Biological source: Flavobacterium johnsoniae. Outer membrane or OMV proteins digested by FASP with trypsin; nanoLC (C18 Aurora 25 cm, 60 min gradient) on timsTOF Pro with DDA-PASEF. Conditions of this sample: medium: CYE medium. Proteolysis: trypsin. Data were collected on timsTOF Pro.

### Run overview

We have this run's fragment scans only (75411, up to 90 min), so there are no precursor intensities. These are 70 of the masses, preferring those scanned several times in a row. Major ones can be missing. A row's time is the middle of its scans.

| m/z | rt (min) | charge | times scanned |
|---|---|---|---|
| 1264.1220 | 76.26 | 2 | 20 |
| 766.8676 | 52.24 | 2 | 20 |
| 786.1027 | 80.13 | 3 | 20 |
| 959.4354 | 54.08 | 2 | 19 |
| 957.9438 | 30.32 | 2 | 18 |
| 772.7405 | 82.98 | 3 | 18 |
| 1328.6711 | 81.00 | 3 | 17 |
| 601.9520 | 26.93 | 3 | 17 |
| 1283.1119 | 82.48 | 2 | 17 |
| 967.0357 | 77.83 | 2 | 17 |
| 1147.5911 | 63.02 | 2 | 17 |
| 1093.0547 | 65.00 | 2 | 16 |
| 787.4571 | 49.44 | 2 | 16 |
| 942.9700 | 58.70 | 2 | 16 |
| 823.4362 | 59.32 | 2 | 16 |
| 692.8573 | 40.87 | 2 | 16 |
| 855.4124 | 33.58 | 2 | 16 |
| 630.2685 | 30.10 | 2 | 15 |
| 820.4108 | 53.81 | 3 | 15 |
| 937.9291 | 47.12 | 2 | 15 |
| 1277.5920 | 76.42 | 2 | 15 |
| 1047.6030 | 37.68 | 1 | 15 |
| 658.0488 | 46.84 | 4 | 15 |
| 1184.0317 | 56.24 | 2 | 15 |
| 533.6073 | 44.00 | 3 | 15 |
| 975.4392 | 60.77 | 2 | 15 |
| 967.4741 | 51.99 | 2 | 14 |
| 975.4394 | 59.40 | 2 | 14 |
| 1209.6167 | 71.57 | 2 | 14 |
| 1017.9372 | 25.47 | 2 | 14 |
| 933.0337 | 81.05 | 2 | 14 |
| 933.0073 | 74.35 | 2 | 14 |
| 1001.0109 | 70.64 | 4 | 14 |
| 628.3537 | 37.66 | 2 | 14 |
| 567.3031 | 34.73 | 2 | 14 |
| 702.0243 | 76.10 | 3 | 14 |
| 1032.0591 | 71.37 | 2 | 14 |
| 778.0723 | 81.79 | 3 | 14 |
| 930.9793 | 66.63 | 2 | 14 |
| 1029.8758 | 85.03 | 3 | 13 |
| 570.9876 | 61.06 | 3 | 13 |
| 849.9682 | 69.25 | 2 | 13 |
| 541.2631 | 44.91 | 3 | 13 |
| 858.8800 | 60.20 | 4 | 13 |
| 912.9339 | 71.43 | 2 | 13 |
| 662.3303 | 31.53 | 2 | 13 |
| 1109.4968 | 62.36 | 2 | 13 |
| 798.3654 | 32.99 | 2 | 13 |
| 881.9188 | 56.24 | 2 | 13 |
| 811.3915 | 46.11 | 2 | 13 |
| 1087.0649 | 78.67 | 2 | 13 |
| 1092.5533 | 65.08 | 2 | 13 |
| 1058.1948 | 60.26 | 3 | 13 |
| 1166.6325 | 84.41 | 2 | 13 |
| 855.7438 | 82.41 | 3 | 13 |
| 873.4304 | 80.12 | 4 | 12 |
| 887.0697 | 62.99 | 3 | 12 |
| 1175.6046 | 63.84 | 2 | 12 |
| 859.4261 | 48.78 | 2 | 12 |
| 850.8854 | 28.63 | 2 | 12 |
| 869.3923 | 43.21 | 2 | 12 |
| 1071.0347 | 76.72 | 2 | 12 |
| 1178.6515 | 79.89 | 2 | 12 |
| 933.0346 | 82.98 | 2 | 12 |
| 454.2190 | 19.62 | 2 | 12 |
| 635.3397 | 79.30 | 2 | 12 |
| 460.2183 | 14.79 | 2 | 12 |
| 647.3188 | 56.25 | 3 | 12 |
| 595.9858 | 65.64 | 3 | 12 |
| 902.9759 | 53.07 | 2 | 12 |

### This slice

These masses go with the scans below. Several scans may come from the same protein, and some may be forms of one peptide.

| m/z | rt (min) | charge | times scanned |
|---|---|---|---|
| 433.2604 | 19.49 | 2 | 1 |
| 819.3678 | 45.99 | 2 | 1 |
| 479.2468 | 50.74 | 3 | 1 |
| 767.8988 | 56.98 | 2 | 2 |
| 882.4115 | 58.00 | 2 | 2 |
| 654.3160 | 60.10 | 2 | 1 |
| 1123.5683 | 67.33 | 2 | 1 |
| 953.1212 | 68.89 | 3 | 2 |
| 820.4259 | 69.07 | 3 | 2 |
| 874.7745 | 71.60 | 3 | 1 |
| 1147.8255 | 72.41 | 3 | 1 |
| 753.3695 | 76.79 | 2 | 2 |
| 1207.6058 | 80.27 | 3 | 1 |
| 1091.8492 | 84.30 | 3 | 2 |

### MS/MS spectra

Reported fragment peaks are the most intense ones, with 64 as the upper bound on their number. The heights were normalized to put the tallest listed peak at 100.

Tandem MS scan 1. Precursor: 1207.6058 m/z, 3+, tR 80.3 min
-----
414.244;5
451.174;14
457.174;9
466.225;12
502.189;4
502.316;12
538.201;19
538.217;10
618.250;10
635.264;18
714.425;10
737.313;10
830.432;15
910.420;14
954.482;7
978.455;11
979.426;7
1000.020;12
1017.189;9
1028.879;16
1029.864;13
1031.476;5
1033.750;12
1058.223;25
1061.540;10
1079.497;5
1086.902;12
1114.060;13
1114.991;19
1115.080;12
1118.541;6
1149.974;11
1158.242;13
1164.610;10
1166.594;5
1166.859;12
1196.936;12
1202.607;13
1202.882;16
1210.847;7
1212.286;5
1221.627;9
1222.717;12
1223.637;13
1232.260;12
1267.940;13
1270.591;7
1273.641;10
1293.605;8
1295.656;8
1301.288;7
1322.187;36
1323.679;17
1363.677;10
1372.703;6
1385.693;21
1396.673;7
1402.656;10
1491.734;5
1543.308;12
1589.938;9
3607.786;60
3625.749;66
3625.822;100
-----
Plausible peptides: {"SFESSPETLTTITPMQSVVAAIEEKDDVNGVGIR": "90%"}
Marked peaks:
-----
414.244;5 = ?
451.174;14 = b4
457.174;9 = ?
466.225;12 = ?
502.189;4 = ?
502.316;12 = ?
538.201;19 = ?
538.217;10 = b5
618.250;10 = ?
635.264;18 = b6
714.425;10 = y7
737.313;10 = ?
830.432;15 = ?
910.420;14 = ?
954.482;7 = ?
978.455;11 = b9
979.426;7 = ?
1000.020;12 = y19++
1017.189;9 = ?
1028.879;16 = ?
1029.864;13 = ?
1031.476;5 = ?
1033.750;12 = ?
1058.223;25 = ?
1061.540;10 = ?
1079.497;5 = b10
1086.902;12 = ?
1114.060;13 = y21++
1114.991;19 = ?
1115.080;12 = ?
1118.541;6 = ?
1149.974;11 = ?
1158.242;13 = ?
1164.610;10 = y22++
1166.594;5 = ?
1166.859;12 = ?
1196.936;12 = ?
1202.607;13 = ?
1202.882;16 = ?
1210.847;7 = ?
1212.286;5 = ?
1221.627;9 = ?
1222.717;12 = ?
1223.637;13 = ?
1232.260;12 = ?
1267.940;13 = ?
1270.591;7 = ?
1273.641;10 = ?
1293.605;8 = b12
1295.656;8 = ?
1301.288;7 = ?
1322.187;36 = y25++
1323.679;17 = ?
1363.677;10 = ?
1372.703;6 = ?
1385.693;21 = ?
1396.673;7 = b26++
1402.656;10 = ?
1491.734;5 = b14
1543.308;12 = ?
1589.938;9 = ?
3607.786;60 = ?
3625.749;66 = ?
3625.822;100 = ?
-----

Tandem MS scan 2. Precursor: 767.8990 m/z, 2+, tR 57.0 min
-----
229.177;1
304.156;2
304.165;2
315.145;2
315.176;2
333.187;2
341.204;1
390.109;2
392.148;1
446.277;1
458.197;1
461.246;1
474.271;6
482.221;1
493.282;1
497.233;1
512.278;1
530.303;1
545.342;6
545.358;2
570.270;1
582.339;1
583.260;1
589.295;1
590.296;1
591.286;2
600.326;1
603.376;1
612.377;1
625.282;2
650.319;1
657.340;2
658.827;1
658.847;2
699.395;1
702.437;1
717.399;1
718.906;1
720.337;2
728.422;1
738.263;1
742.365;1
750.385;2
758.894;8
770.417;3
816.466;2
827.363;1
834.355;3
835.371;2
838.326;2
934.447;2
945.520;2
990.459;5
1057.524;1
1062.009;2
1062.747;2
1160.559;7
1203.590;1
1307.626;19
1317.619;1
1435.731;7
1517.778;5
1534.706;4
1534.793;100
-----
Plausible peptides: {"VKFGIGVDEEQWK": "99%"}
Marked peaks:
-----
229.177;1 = ?
304.156;2 = ?
304.165;2 = ?
315.145;2 = ?
315.176;2 = ?
333.187;2 = y2
341.204;1 = ?
390.109;2 = ?
392.148;1 = ?
446.277;1 = int KFGI
458.197;1 = ?
461.246;1 = y3
474.271;6 = ?
482.221;1 = ?
493.282;1 = ?
497.233;1 = ?
512.278;1 = ?
530.303;1 = ?
545.342;6 = b5
545.358;2 = ?
570.270;1 = ?
582.339;1 = ?
583.260;1 = ?
589.295;1 = ?
590.296;1 = y4
591.286;2 = ?
600.326;1 = ?
603.376;1 = ?
612.377;1 = ?
625.282;2 = ?
650.319;1 = ?
657.340;2 = ?
658.827;1 = ?
658.847;2 = ?
699.395;1 = ?
702.437;1 = ?
717.399;1 = ?
718.906;1 = ?
720.337;2 = ?
728.422;1 = ?
738.263;1 = ?
742.365;1 = ?
750.385;2 = ?
758.894;8 = precursor-H2O++
770.417;3 = ?
816.466;2 = b8
827.363;1 = ?
834.355;3 = y6
835.371;2 = ?
838.326;2 = ?
934.447;2 = ?
945.520;2 = b9
990.459;5 = y8
1057.524;1 = b10-NH3
1062.009;2 = ?
1062.747;2 = ?
1160.559;7 = y10
1203.590;1 = ?
1307.626;19 = y11
1317.619;1 = ?
1435.731;7 = y12
1517.778;5 = ?
1534.706;4 = ?
1534.793;100 = precursor
-----

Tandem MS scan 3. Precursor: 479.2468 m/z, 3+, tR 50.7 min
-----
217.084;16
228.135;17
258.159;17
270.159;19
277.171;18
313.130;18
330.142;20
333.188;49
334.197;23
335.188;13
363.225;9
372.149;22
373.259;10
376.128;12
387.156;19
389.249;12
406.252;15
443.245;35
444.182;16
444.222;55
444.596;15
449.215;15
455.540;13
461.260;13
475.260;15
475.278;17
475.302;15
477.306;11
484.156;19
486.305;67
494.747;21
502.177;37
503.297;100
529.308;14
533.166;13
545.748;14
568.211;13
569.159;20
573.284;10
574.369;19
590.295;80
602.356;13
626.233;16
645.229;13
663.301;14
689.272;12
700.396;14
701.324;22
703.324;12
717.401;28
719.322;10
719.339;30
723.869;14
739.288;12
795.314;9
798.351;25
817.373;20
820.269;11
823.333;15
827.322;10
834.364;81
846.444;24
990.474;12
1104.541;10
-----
Compared with scan 2, this peptide measures about 99.06 Da lighter. Shared peaks include that scan's y4 and y6. Moved by the same mass: scan 2's b8 to 717.40 (b7 here), b9 to 846.44 (b8 here).
Plausible peptides: {"KFGIGVDEEQWK": "99%"}
Marked peaks:
-----
217.084;16 = ?
228.135;17 = int GIG
258.159;17 = b2-H2O
270.159;19 = ?
277.171;18 = ?
313.130;18 = ?
330.142;20 = ?
333.188;49 = b3
334.197;23 = ?
335.188;13 = ?
363.225;9 = ?
372.149;22 = ?
373.259;10 = ?
376.128;12 = ?
387.156;19 = ?
389.249;12 = ?
406.252;15 = ?
443.245;35 = y3-H2O
444.182;16 = ?
444.222;55 = y3-NH3
444.596;15 = ?
449.215;15 = ?
455.540;13 = ?
461.260;13 = y3
475.260;15 = ?
475.278;17 = ?
475.302;15 = a5
477.306;11 = ?
484.156;19 = ?
486.305;67 = ?
494.747;21 = ?
502.177;37 = int DEEQ
503.297;100 = b5
529.308;14 = ?
533.166;13 = ?
545.748;14 = ?
568.211;13 = ?
569.159;20 = ?
573.284;10 = ?
574.369;19 = a6
590.295;80 = y4
602.356;13 = b6
626.233;16 = ?
645.229;13 = ?
663.301;14 = ?
689.272;12 = ?
700.396;14 = ?
701.324;22 = y5-H2O
703.324;12 = ?
717.401;28 = b7
719.322;10 = ?
719.339;30 = y5
723.869;14 = ?
739.288;12 = ?
795.314;9 = ?
798.351;25 = ?
817.373;20 = ?
820.269;11 = ?
823.333;15 = ?
827.322;10 = ?
834.364;81 = y6
846.444;24 = b8
990.474;12 = ?
1104.541;10 = ?
-----

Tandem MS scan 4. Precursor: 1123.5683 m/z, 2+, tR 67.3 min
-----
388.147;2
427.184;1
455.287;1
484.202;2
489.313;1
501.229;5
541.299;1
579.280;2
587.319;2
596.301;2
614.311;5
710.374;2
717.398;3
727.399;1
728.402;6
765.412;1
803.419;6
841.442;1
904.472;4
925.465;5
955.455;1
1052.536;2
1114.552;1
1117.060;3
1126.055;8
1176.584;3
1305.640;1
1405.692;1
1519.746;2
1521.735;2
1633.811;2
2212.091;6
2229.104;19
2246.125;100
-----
Plausible peptides: {"GTNDLILNTQGNTTSNNEVLK": "90%"}
Marked peaks:
-----
388.147;2 = b4
427.184;1 = ?
455.287;1 = int DLIL
484.202;2 = b5-NH3
489.313;1 = ?
501.229;5 = b5
541.299;1 = ?
579.280;2 = ?
587.319;2 = ?
596.301;2 = b6-H2O
614.311;5 = b6
710.374;2 = b7-NH3
717.398;3 = ?
727.399;1 = b7
728.402;6 = ?
765.412;1 = ?
803.419;6 = y7
841.442;1 = b8
904.472;4 = y8
925.465;5 = b9-NH3
955.455;1 = ?
1052.536;2 = b10-H2O
1114.552;1 = precursor-H2O++
1117.060;3 = ?
1126.055;8 = ?
1176.584;3 = y11
1305.640;1 = ?
1405.692;1 = y13
1519.746;2 = y14
1521.735;2 = ?
1633.811;2 = ?
2212.091;6 = ?
2229.104;19 = ?
2246.125;100 = precursor
-----

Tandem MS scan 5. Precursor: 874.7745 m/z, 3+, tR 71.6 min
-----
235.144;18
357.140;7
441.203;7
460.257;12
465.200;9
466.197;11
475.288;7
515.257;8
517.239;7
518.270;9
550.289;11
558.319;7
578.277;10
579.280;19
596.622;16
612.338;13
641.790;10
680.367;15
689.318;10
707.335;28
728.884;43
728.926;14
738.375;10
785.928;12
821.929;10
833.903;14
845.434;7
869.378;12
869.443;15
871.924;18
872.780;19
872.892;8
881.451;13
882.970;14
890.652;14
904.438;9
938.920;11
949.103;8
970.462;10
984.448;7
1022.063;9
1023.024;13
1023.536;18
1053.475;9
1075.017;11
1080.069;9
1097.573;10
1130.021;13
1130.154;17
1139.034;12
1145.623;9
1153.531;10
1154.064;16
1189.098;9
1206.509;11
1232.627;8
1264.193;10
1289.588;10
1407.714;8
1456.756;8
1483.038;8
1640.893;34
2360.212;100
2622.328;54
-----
Plausible peptides: {"YVSDIEFQAIPNTQYQLHINTK": "90%"}
Marked peaks:
-----
235.144;18 = a2
357.140;7 = ?
441.203;7 = ?
460.257;12 = int FQAI
465.200;9 = b4
466.197;11 = ?
475.288;7 = y4
515.257;8 = ?
517.239;7 = ?
518.270;9 = ?
550.289;11 = a5
558.319;7 = ?
578.277;10 = b5
579.280;19 = ?
596.622;16 = ?
612.338;13 = y5
641.790;10 = ?
680.367;15 = y11++
689.318;10 = b6-H2O
707.335;28 = b6
728.884;43 = y12++
728.926;14 = ?
738.375;10 = ?
785.928;12 = ?
821.929;10 = ?
833.903;14 = ?
845.434;7 = ?
869.378;12 = ?
869.443;15 = ?
871.924;18 = ?
872.780;19 = ?
872.892;8 = ?
881.451;13 = ?
882.970;14 = ?
890.652;14 = ?
904.438;9 = ?
938.920;11 = ?
949.103;8 = ?
970.462;10 = ?
984.448;7 = ?
1022.063;9 = ?
1023.024;13 = y17++
1023.536;18 = ?
1053.475;9 = b9
1075.017;11 = ?
1080.069;9 = ?
1097.573;10 = ?
1130.021;13 = ?
1130.154;17 = ?
1139.034;12 = ?
1145.623;9 = ?
1153.531;10 = ?
1154.064;16 = ?
1189.098;9 = ?
1206.509;11 = ?
1232.627;8 = ?
1264.193;10 = ?
1289.588;10 = ?
1407.714;8 = ?
1456.756;8 = y12
1483.038;8 = ?
1640.893;34 = y14
2360.212;100 = y20
2622.328;54 = precursor
-----

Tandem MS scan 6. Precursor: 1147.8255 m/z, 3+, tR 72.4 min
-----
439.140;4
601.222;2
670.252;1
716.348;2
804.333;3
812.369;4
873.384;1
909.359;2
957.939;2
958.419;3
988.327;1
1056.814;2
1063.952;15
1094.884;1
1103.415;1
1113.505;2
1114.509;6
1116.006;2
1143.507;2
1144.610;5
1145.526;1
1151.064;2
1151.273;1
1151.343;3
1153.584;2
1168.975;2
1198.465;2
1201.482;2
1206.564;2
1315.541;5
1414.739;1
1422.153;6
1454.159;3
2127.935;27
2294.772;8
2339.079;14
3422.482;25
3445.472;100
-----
Plausible peptides: {"EFC[Carbamidomethyl]YSTDEALVPDPC[Carbamidomethyl]SHWGHYADDLSLEK": "60%"}
Marked peaks:
-----
439.140;4 = ?
601.222;2 = ?
670.252;1 = ?
716.348;2 = ?
804.333;3 = ?
812.369;4 = ?
873.384;1 = ?
909.359;2 = ?
957.939;2 = y16++
958.419;3 = ?
988.327;1 = ?
1056.814;2 = ?
1063.952;15 = y18++
1094.884;1 = ?
1103.415;1 = b9
1113.505;2 = y19++
1114.509;6 = ?
1116.006;2 = ?
1143.507;2 = ?
1144.610;5 = ?
1145.526;1 = ?
1151.064;2 = ?
1151.273;1 = ?
1151.343;3 = ?
1153.584;2 = ?
1168.975;2 = ?
1198.465;2 = b10-H2O
1201.482;2 = ?
1206.564;2 = ?
1315.541;5 = b11
1414.739;1 = ?
1422.153;6 = ?
1454.159;3 = ?
2127.935;27 = ?
2294.772;8 = ?
2339.079;14 = y20
3422.482;25 = ?
3445.472;100 = ?
-----

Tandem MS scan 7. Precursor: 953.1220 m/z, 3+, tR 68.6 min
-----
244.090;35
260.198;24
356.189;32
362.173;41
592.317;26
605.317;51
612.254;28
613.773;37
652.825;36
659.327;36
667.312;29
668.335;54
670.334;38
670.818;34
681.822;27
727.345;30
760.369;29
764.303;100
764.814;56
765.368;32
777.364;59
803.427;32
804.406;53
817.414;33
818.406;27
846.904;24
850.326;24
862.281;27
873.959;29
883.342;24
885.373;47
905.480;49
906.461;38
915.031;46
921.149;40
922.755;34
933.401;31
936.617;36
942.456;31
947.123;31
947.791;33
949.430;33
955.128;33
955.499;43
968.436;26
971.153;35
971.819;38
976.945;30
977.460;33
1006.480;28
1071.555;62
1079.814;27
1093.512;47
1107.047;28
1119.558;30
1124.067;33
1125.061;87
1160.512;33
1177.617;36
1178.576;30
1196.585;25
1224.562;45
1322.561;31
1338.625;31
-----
Plausible peptides: {"FDNAYGTNDLILN[Deamidated]TQGNTTSNNEVLK": "15%", "FDNAYGTN[Deamidated]DLILNTQGNTTSNNEVLK": "10%", "FDNAYGTNDLILNTQ[Deamidated]GNTTSNNEVLK": "10%"}
Marked peaks (top candidate):
-----
244.090;35 = ?
260.198;24 = y2
356.189;32 = ?
362.173;41 = ?
592.317;26 = ?
605.317;51 = ?
612.254;28 = ?
613.773;37 = ?
652.825;36 = y12++
659.327;36 = ?
667.312;29 = ?
668.335;54 = ?
670.334;38 = ?
670.818;34 = ?
681.822;27 = ?
727.345;30 = ?
760.369;29 = ?
764.303;100 = ?
764.814;56 = ?
765.368;32 = ?
777.364;59 = ?
803.427;32 = y7
804.406;53 = ?
817.414;33 = y15++
818.406;27 = ?
846.904;24 = ?
850.326;24 = ?
862.281;27 = ?
873.959;29 = y16++
883.342;24 = b8
885.373;47 = ?
905.480;49 = ?
906.461;38 = ?
915.031;46 = ?
921.149;40 = ?
922.755;34 = ?
933.401;31 = ?
936.617;36 = ?
942.456;31 = ?
947.123;31 = precursor-H2O+++
947.791;33 = ?
949.430;33 = ?
955.128;33 = ?
955.499;43 = ?
968.436;26 = ?
971.153;35 = ?
971.819;38 = ?
976.945;30 = ?
977.460;33 = ?
1006.480;28 = ?
1071.555;62 = ?
1079.814;27 = ?
1093.512;47 = ?
1107.047;28 = ?
1119.558;30 = y10
1124.067;33 = y21++
1125.061;87 = ?
1160.512;33 = ?
1177.617;36 = ?
1178.576;30 = ?
1196.585;25 = y22-H2O++
1224.562;45 = b11
1322.561;31 = ?
1338.625;31 = ?
-----

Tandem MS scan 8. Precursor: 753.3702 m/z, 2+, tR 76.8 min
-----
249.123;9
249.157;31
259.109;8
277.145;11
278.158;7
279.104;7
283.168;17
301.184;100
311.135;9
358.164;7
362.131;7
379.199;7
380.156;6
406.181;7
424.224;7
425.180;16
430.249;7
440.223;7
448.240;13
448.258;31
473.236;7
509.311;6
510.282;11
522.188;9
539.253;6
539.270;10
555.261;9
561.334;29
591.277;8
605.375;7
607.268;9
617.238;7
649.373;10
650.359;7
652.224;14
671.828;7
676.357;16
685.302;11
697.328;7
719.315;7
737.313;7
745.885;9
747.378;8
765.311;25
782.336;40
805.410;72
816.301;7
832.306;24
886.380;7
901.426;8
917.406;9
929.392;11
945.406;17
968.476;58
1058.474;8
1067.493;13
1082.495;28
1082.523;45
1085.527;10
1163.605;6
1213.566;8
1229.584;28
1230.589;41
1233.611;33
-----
Plausible peptides: {"IYFNYEDLFPGK": "99%"}
Marked peaks:
-----
249.123;9 = ?
249.157;31 = a2
259.109;8 = ?
277.145;11 = ?
278.158;7 = ?
279.104;7 = ?
283.168;17 = ?
301.184;100 = y3
311.135;9 = ?
358.164;7 = int EDL
362.131;7 = ?
379.199;7 = ?
380.156;6 = ?
406.181;7 = ?
424.224;7 = b3
425.180;16 = int YFN
430.249;7 = ?
440.223;7 = ?
448.240;13 = ?
448.258;31 = y4
473.236;7 = int DLFP
509.311;6 = ?
510.282;11 = ?
522.188;9 = ?
539.253;6 = ?
539.270;10 = ?
555.261;9 = ?
561.334;29 = y5
591.277;8 = ?
605.375;7 = ?
607.268;9 = ?
617.238;7 = ?
649.373;10 = ?
650.359;7 = ?
652.224;14 = ?
671.828;7 = ?
676.357;16 = y6
685.302;11 = ?
697.328;7 = ?
719.315;7 = ?
737.313;7 = ?
745.885;9 = ?
747.378;8 = ?
765.311;25 = ?
782.336;40 = ?
805.410;72 = y7
816.301;7 = ?
832.306;24 = ?
886.380;7 = ?
901.426;8 = ?
917.406;9 = a7
929.392;11 = ?
945.406;17 = b7
968.476;58 = y8
1058.474;8 = b8
1067.493;13 = ?
1082.495;28 = ?
1082.523;45 = y9
1085.527;10 = ?
1163.605;6 = ?
1213.566;8 = ?
1229.584;28 = y10
1230.589;41 = y10 isotope
1233.611;33 = ?
-----

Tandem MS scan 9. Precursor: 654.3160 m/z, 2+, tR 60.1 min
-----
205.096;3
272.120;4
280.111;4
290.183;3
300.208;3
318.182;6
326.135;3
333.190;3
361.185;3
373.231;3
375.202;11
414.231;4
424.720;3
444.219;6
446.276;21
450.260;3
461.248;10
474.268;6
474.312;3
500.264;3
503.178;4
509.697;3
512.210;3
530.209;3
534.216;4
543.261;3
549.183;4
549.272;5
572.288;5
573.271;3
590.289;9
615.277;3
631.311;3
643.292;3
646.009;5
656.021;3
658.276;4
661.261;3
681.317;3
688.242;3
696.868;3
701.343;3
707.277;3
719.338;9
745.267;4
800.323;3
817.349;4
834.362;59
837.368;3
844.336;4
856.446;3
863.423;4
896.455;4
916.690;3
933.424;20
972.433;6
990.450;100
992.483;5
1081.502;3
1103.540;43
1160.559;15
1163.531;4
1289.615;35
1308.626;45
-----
Relative to scan 3, the neutral mass is about 128.10 Da lighter. Shared peaks include scan 3's y3, y4, y5 and y6. Shifted by that mass: scan 3's b5 to 375.20 (b4 here).
Plausible peptides: {"FGIGVDEEQWK": "99%"}
Marked peaks:
-----
205.096;3 = b2
272.120;4 = ?
280.111;4 = ?
290.183;3 = a3
300.208;3 = ?
318.182;6 = b3
326.135;3 = ?
333.190;3 = y2
361.185;3 = ?
373.231;3 = ?
375.202;11 = b4
414.231;4 = ?
424.720;3 = ?
444.219;6 = y3-NH3
446.276;21 = a5
450.260;3 = ?
461.248;10 = y3
474.268;6 = b5
474.312;3 = ?
500.264;3 = ?
503.178;4 = ?
509.697;3 = ?
512.210;3 = ?
530.209;3 = ?
534.216;4 = ?
543.261;3 = y9-H2O++
549.183;4 = ?
549.272;5 = ?
572.288;5 = y4-H2O
573.271;3 = y4-NH3
590.289;9 = y4
615.277;3 = ?
631.311;3 = ?
643.292;3 = ?
646.009;5 = ?
656.021;3 = ?
658.276;4 = ?
661.261;3 = ?
681.317;3 = ?
688.242;3 = ?
696.868;3 = ?
701.343;3 = ?
707.277;3 = ?
719.338;9 = y5
745.267;4 = ?
800.323;3 = ?
817.349;4 = y6-NH3
834.362;59 = y6
837.368;3 = ?
844.336;4 = ?
856.446;3 = ?
863.423;4 = ?
896.455;4 = ?
916.690;3 = ?
933.424;20 = y7
972.433;6 = y8-H2O
990.450;100 = y8
992.483;5 = ?
1081.502;3 = ?
1103.540;43 = y9
1160.559;15 = y10
1163.531;4 = ?
1289.615;35 = ?
1308.626;45 = ?
-----

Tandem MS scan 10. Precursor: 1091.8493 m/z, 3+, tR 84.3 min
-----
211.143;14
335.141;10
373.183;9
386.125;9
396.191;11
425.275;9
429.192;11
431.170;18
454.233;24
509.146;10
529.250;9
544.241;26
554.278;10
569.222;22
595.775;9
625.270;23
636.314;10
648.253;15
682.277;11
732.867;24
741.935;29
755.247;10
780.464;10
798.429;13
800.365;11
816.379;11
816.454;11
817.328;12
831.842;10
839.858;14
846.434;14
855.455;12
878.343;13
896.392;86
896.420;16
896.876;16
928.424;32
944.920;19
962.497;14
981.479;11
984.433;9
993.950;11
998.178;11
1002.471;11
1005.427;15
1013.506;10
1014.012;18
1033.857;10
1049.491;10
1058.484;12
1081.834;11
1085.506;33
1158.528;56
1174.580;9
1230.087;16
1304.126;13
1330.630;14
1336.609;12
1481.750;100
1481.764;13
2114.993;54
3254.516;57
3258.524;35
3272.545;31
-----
Plausible peptides: {"LSDNNSGGMGAMIMGGANLPLITQNFNTMFR via the M+1 peak": "60%"}
Marked peaks:
-----
211.143;14 = ?
335.141;10 = ?
373.183;9 = ?
386.125;9 = ?
396.191;11 = ?
425.275;9 = int PLIT
429.192;11 = ?
431.170;18 = ?
454.233;24 = ?
509.146;10 = ?
529.250;9 = y8++
544.241;26 = b5
554.278;10 = y4
569.222;22 = ?
595.775;9 = ?
625.270;23 = ?
636.314;10 = y10++
648.253;15 = ?
682.277;11 = ?
732.867;24 = y12-NH3++
741.935;29 = ?
755.247;10 = ?
780.464;10 = ?
798.429;13 = ?
800.365;11 = ?
816.379;11 = ?
816.454;11 = ?
817.328;12 = ?
831.842;10 = ?
839.858;14 = ?
846.434;14 = y14-NH3++
855.455;12 = ?
878.343;13 = ?
896.392;86 = ?
896.420;16 = ?
896.876;16 = ?
928.424;32 = ?
944.920;19 = ?
962.497;14 = ?
981.479;11 = ?
984.433;9 = ?
993.950;11 = ?
998.178;11 = ?
1002.471;11 = ?
1005.427;15 = ?
1013.506;10 = ?
1014.012;18 = ?
1033.857;10 = ?
1049.491;10 = ?
1058.484;12 = ?
1081.834;11 = ?
1085.506;33 = precursor-H2O+++
1158.528;56 = y9
1174.580;9 = ?
1230.087;16 = ?
1304.126;13 = ?
1330.630;14 = ?
1336.609;12 = ?
1481.750;100 = y12
1481.764;13 = ?
2114.993;54 = b22
3254.516;57 = ?
3258.524;35 = ?
3272.545;31 = precursor
-----

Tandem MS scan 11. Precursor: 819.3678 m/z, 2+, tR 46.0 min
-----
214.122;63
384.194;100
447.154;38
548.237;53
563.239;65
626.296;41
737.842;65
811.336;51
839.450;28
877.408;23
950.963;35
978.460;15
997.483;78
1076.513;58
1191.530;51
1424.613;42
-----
Plausible peptides: {"VNSFDPTSTSTYYR": "90%"}
Marked peaks:
-----
214.122;63 = b2
384.194;100 = ?
447.154;38 = ?
548.237;53 = ?
563.239;65 = b5
626.296;41 = ?
737.842;65 = ?
811.336;51 = ?
839.450;28 = ?
877.408;23 = y7
950.963;35 = ?
978.460;15 = y8
997.483;78 = ?
1076.513;58 = ?
1191.530;51 = ?
1424.613;42 = y12
-----

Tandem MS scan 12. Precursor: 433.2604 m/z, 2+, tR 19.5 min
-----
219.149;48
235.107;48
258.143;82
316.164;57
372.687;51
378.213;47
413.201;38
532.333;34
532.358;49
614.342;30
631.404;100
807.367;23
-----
Plausible peptides: {"SFVKEKK": "60%"}
Marked peaks:
-----
219.149;48 = ?
235.107;48 = b2
258.143;82 = ?
316.164;57 = b3-H2O
372.687;51 = ?
378.213;47 = ?
413.201;38 = ?
532.333;34 = ?
532.358;49 = ?
614.342;30 = ?
631.404;100 = y5
807.367;23 = ?
-----

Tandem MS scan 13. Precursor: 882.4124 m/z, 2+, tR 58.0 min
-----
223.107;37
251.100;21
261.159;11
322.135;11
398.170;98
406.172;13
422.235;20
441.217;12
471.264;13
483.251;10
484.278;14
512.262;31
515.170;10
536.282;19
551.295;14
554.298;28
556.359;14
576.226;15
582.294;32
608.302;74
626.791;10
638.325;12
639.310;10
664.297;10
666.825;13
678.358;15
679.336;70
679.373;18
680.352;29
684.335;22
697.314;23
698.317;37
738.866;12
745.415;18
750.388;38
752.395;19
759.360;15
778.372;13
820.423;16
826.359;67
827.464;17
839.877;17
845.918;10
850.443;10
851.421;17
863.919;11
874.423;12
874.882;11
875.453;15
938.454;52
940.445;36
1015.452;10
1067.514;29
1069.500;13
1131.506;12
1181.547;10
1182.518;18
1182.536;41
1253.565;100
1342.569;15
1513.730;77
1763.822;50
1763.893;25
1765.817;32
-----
Plausible peptides: {"SYFIADESTAAGQ[Deamidated]QFK": "95%"}
Marked peaks:
-----
223.107;37 = a2
251.100;21 = b2
261.159;11 = int FI
322.135;11 = ?
398.170;98 = b3
406.172;13 = ?
422.235;20 = y3
441.217;12 = ?
471.264;13 = ?
483.251;10 = ?
484.278;14 = ?
512.262;31 = ?
515.170;10 = ?
536.282;19 = ?
551.295;14 = ?
554.298;28 = a5
556.359;14 = ?
576.226;15 = ?
582.294;32 = b5
608.302;74 = y5
626.791;10 = ?
638.325;12 = ?
639.310;10 = ?
664.297;10 = ?
666.825;13 = ?
678.358;15 = ?
679.336;70 = y6
679.373;18 = ?
680.352;29 = ?
684.335;22 = ?
697.314;23 = b6
698.317;37 = ?
738.866;12 = ?
745.415;18 = ?
750.388;38 = y7
752.395;19 = ?
759.360;15 = ?
778.372;13 = ?
820.423;16 = ?
826.359;67 = b7
827.464;17 = ?
839.877;17 = ?
845.918;10 = ?
850.443;10 = ?
851.421;17 = y8
863.919;11 = ?
874.423;12 = ?
874.882;11 = ?
875.453;15 = ?
938.454;52 = y9
940.445;36 = ?
1015.452;10 = ?
1067.514;29 = y10
1069.500;13 = ?
1131.506;12 = ?
1181.547;10 = ?
1182.518;18 = ?
1182.536;41 = y11
1253.565;100 = y12
1342.569;15 = b13
1513.730;77 = y14
1763.822;50 = ?
1763.893;25 = ?
1765.817;32 = ?
-----

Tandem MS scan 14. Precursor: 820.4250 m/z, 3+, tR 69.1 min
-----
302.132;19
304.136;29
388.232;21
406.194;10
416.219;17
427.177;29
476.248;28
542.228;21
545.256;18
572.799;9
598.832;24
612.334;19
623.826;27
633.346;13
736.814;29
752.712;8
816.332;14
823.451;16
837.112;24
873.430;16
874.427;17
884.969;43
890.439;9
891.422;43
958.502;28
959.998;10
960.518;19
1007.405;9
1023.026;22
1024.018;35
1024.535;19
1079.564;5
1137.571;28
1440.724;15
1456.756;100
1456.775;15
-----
Against scan 5, this peptide measures about 163.05 Da lighter. Shared peaks include scan 5's y5, y12 and y17++. Moved by the same mass: scan 5's b9 to 890.44 (b8 here).
Plausible peptides: {"VSDIEFQAIPNTQYQLHINTK": "90%"}
Marked peaks:
-----
302.132;19 = b3
304.136;29 = ?
388.232;21 = ?
406.194;10 = ?
416.219;17 = ?
427.177;29 = ?
476.248;28 = ?
542.228;21 = ?
545.256;18 = ?
572.799;9 = y9++
598.832;24 = ?
612.334;19 = y5
623.826;27 = ?
633.346;13 = ?
736.814;29 = ?
752.712;8 = ?
816.332;14 = ?
823.451;16 = ?
837.112;24 = ?
873.430;16 = ?
874.427;17 = ?
884.969;43 = y15++
890.439;9 = b8
891.422;43 = ?
958.502;28 = y16++
959.998;10 = ?
960.518;19 = ?
1007.405;9 = ?
1023.026;22 = y17++
1024.018;35 = ?
1024.535;19 = ?
1079.564;5 = y18++
1137.571;28 = ?
1440.724;15 = ?
1456.756;100 = y12
1456.775;15 = ?
-----

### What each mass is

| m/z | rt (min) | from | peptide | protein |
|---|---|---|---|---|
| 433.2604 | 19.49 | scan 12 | SFVKEKK (uncertain) | Smr domain-containing protein (A0A1M5P6Y6), if the peptide is right |
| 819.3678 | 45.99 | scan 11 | VNSFDPTSTSTYYR | a variant or close relative of Hypothetical lipoprotein (A5FJZ6) |
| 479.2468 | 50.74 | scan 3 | KFGIGVDEEQWK | Hypothetical lipoprotein (A5F9W8) |
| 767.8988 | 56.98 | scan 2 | VKFGIGVDEEQWK | Hypothetical lipoprotein (A5F9W8) |
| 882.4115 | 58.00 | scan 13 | SYFIADESTAAGQ[Deamidated]QFK | Hypothetical lipoprotein (A5F9W8) |
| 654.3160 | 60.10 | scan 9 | FGIGVDEEQWK | Hypothetical lipoprotein (A5F9W8) |
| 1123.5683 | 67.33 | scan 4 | GTNDLILNTQGNTTSNNEVLK | Hypothetical lipoprotein (A5F9W8) |
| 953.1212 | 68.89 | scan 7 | FDNAYGTNDLILN[Deamidated]TQGNTTSNNEVLK (only a guess) | Hypothetical lipoprotein (A5F9W8), if the peptide is right |
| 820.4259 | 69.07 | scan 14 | VSDIEFQAIPNTQYQLHINTK | Hypothetical lipoprotein (A5FJZ6) |
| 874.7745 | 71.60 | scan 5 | YVSDIEFQAIPNTQYQLHINTK | Hypothetical lipoprotein (A5FJZ6) |
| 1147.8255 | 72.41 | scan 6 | EFC[Carbamidomethyl]YSTDEALVPDPC[Carbamidomethyl]SHWGHYADDLSLEK (uncertain) | Hypothetical lipoprotein (A5FJZ6), if the peptide is right |
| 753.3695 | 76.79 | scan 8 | IYFNYEDLFPGK | Hypothetical lipoprotein (A5FJZ6) |
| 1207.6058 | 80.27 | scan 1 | SFESSPETLTTITPMQSVVAAIEEKDDVNGVGIR | Hypothetical lipoprotein (A5FJZ6) |
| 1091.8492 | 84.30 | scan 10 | LSDNNSGGMGAMIMGGANLPLITQNFNTMFR via the M+1 peak (uncertain) | Hypothetical lipoprotein (A5F9W8), if the peptide is right |

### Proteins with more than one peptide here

- Scans 1, 5, 8, 11 and 14: 5 peptides of Hypothetical lipoprotein (Fjoh_1436, A5FJZ6) or of its close relatives. Scan 6 may belong here too.
- Scans 2, 3, 4, 9 and 13: 5 peptides of Hypothetical lipoprotein (Fjoh_5006, A5F9W8). These scans cover residues 44-64, 92-107 and 119-131 of its 266 residues. Scans 7 and 10 may belong here too.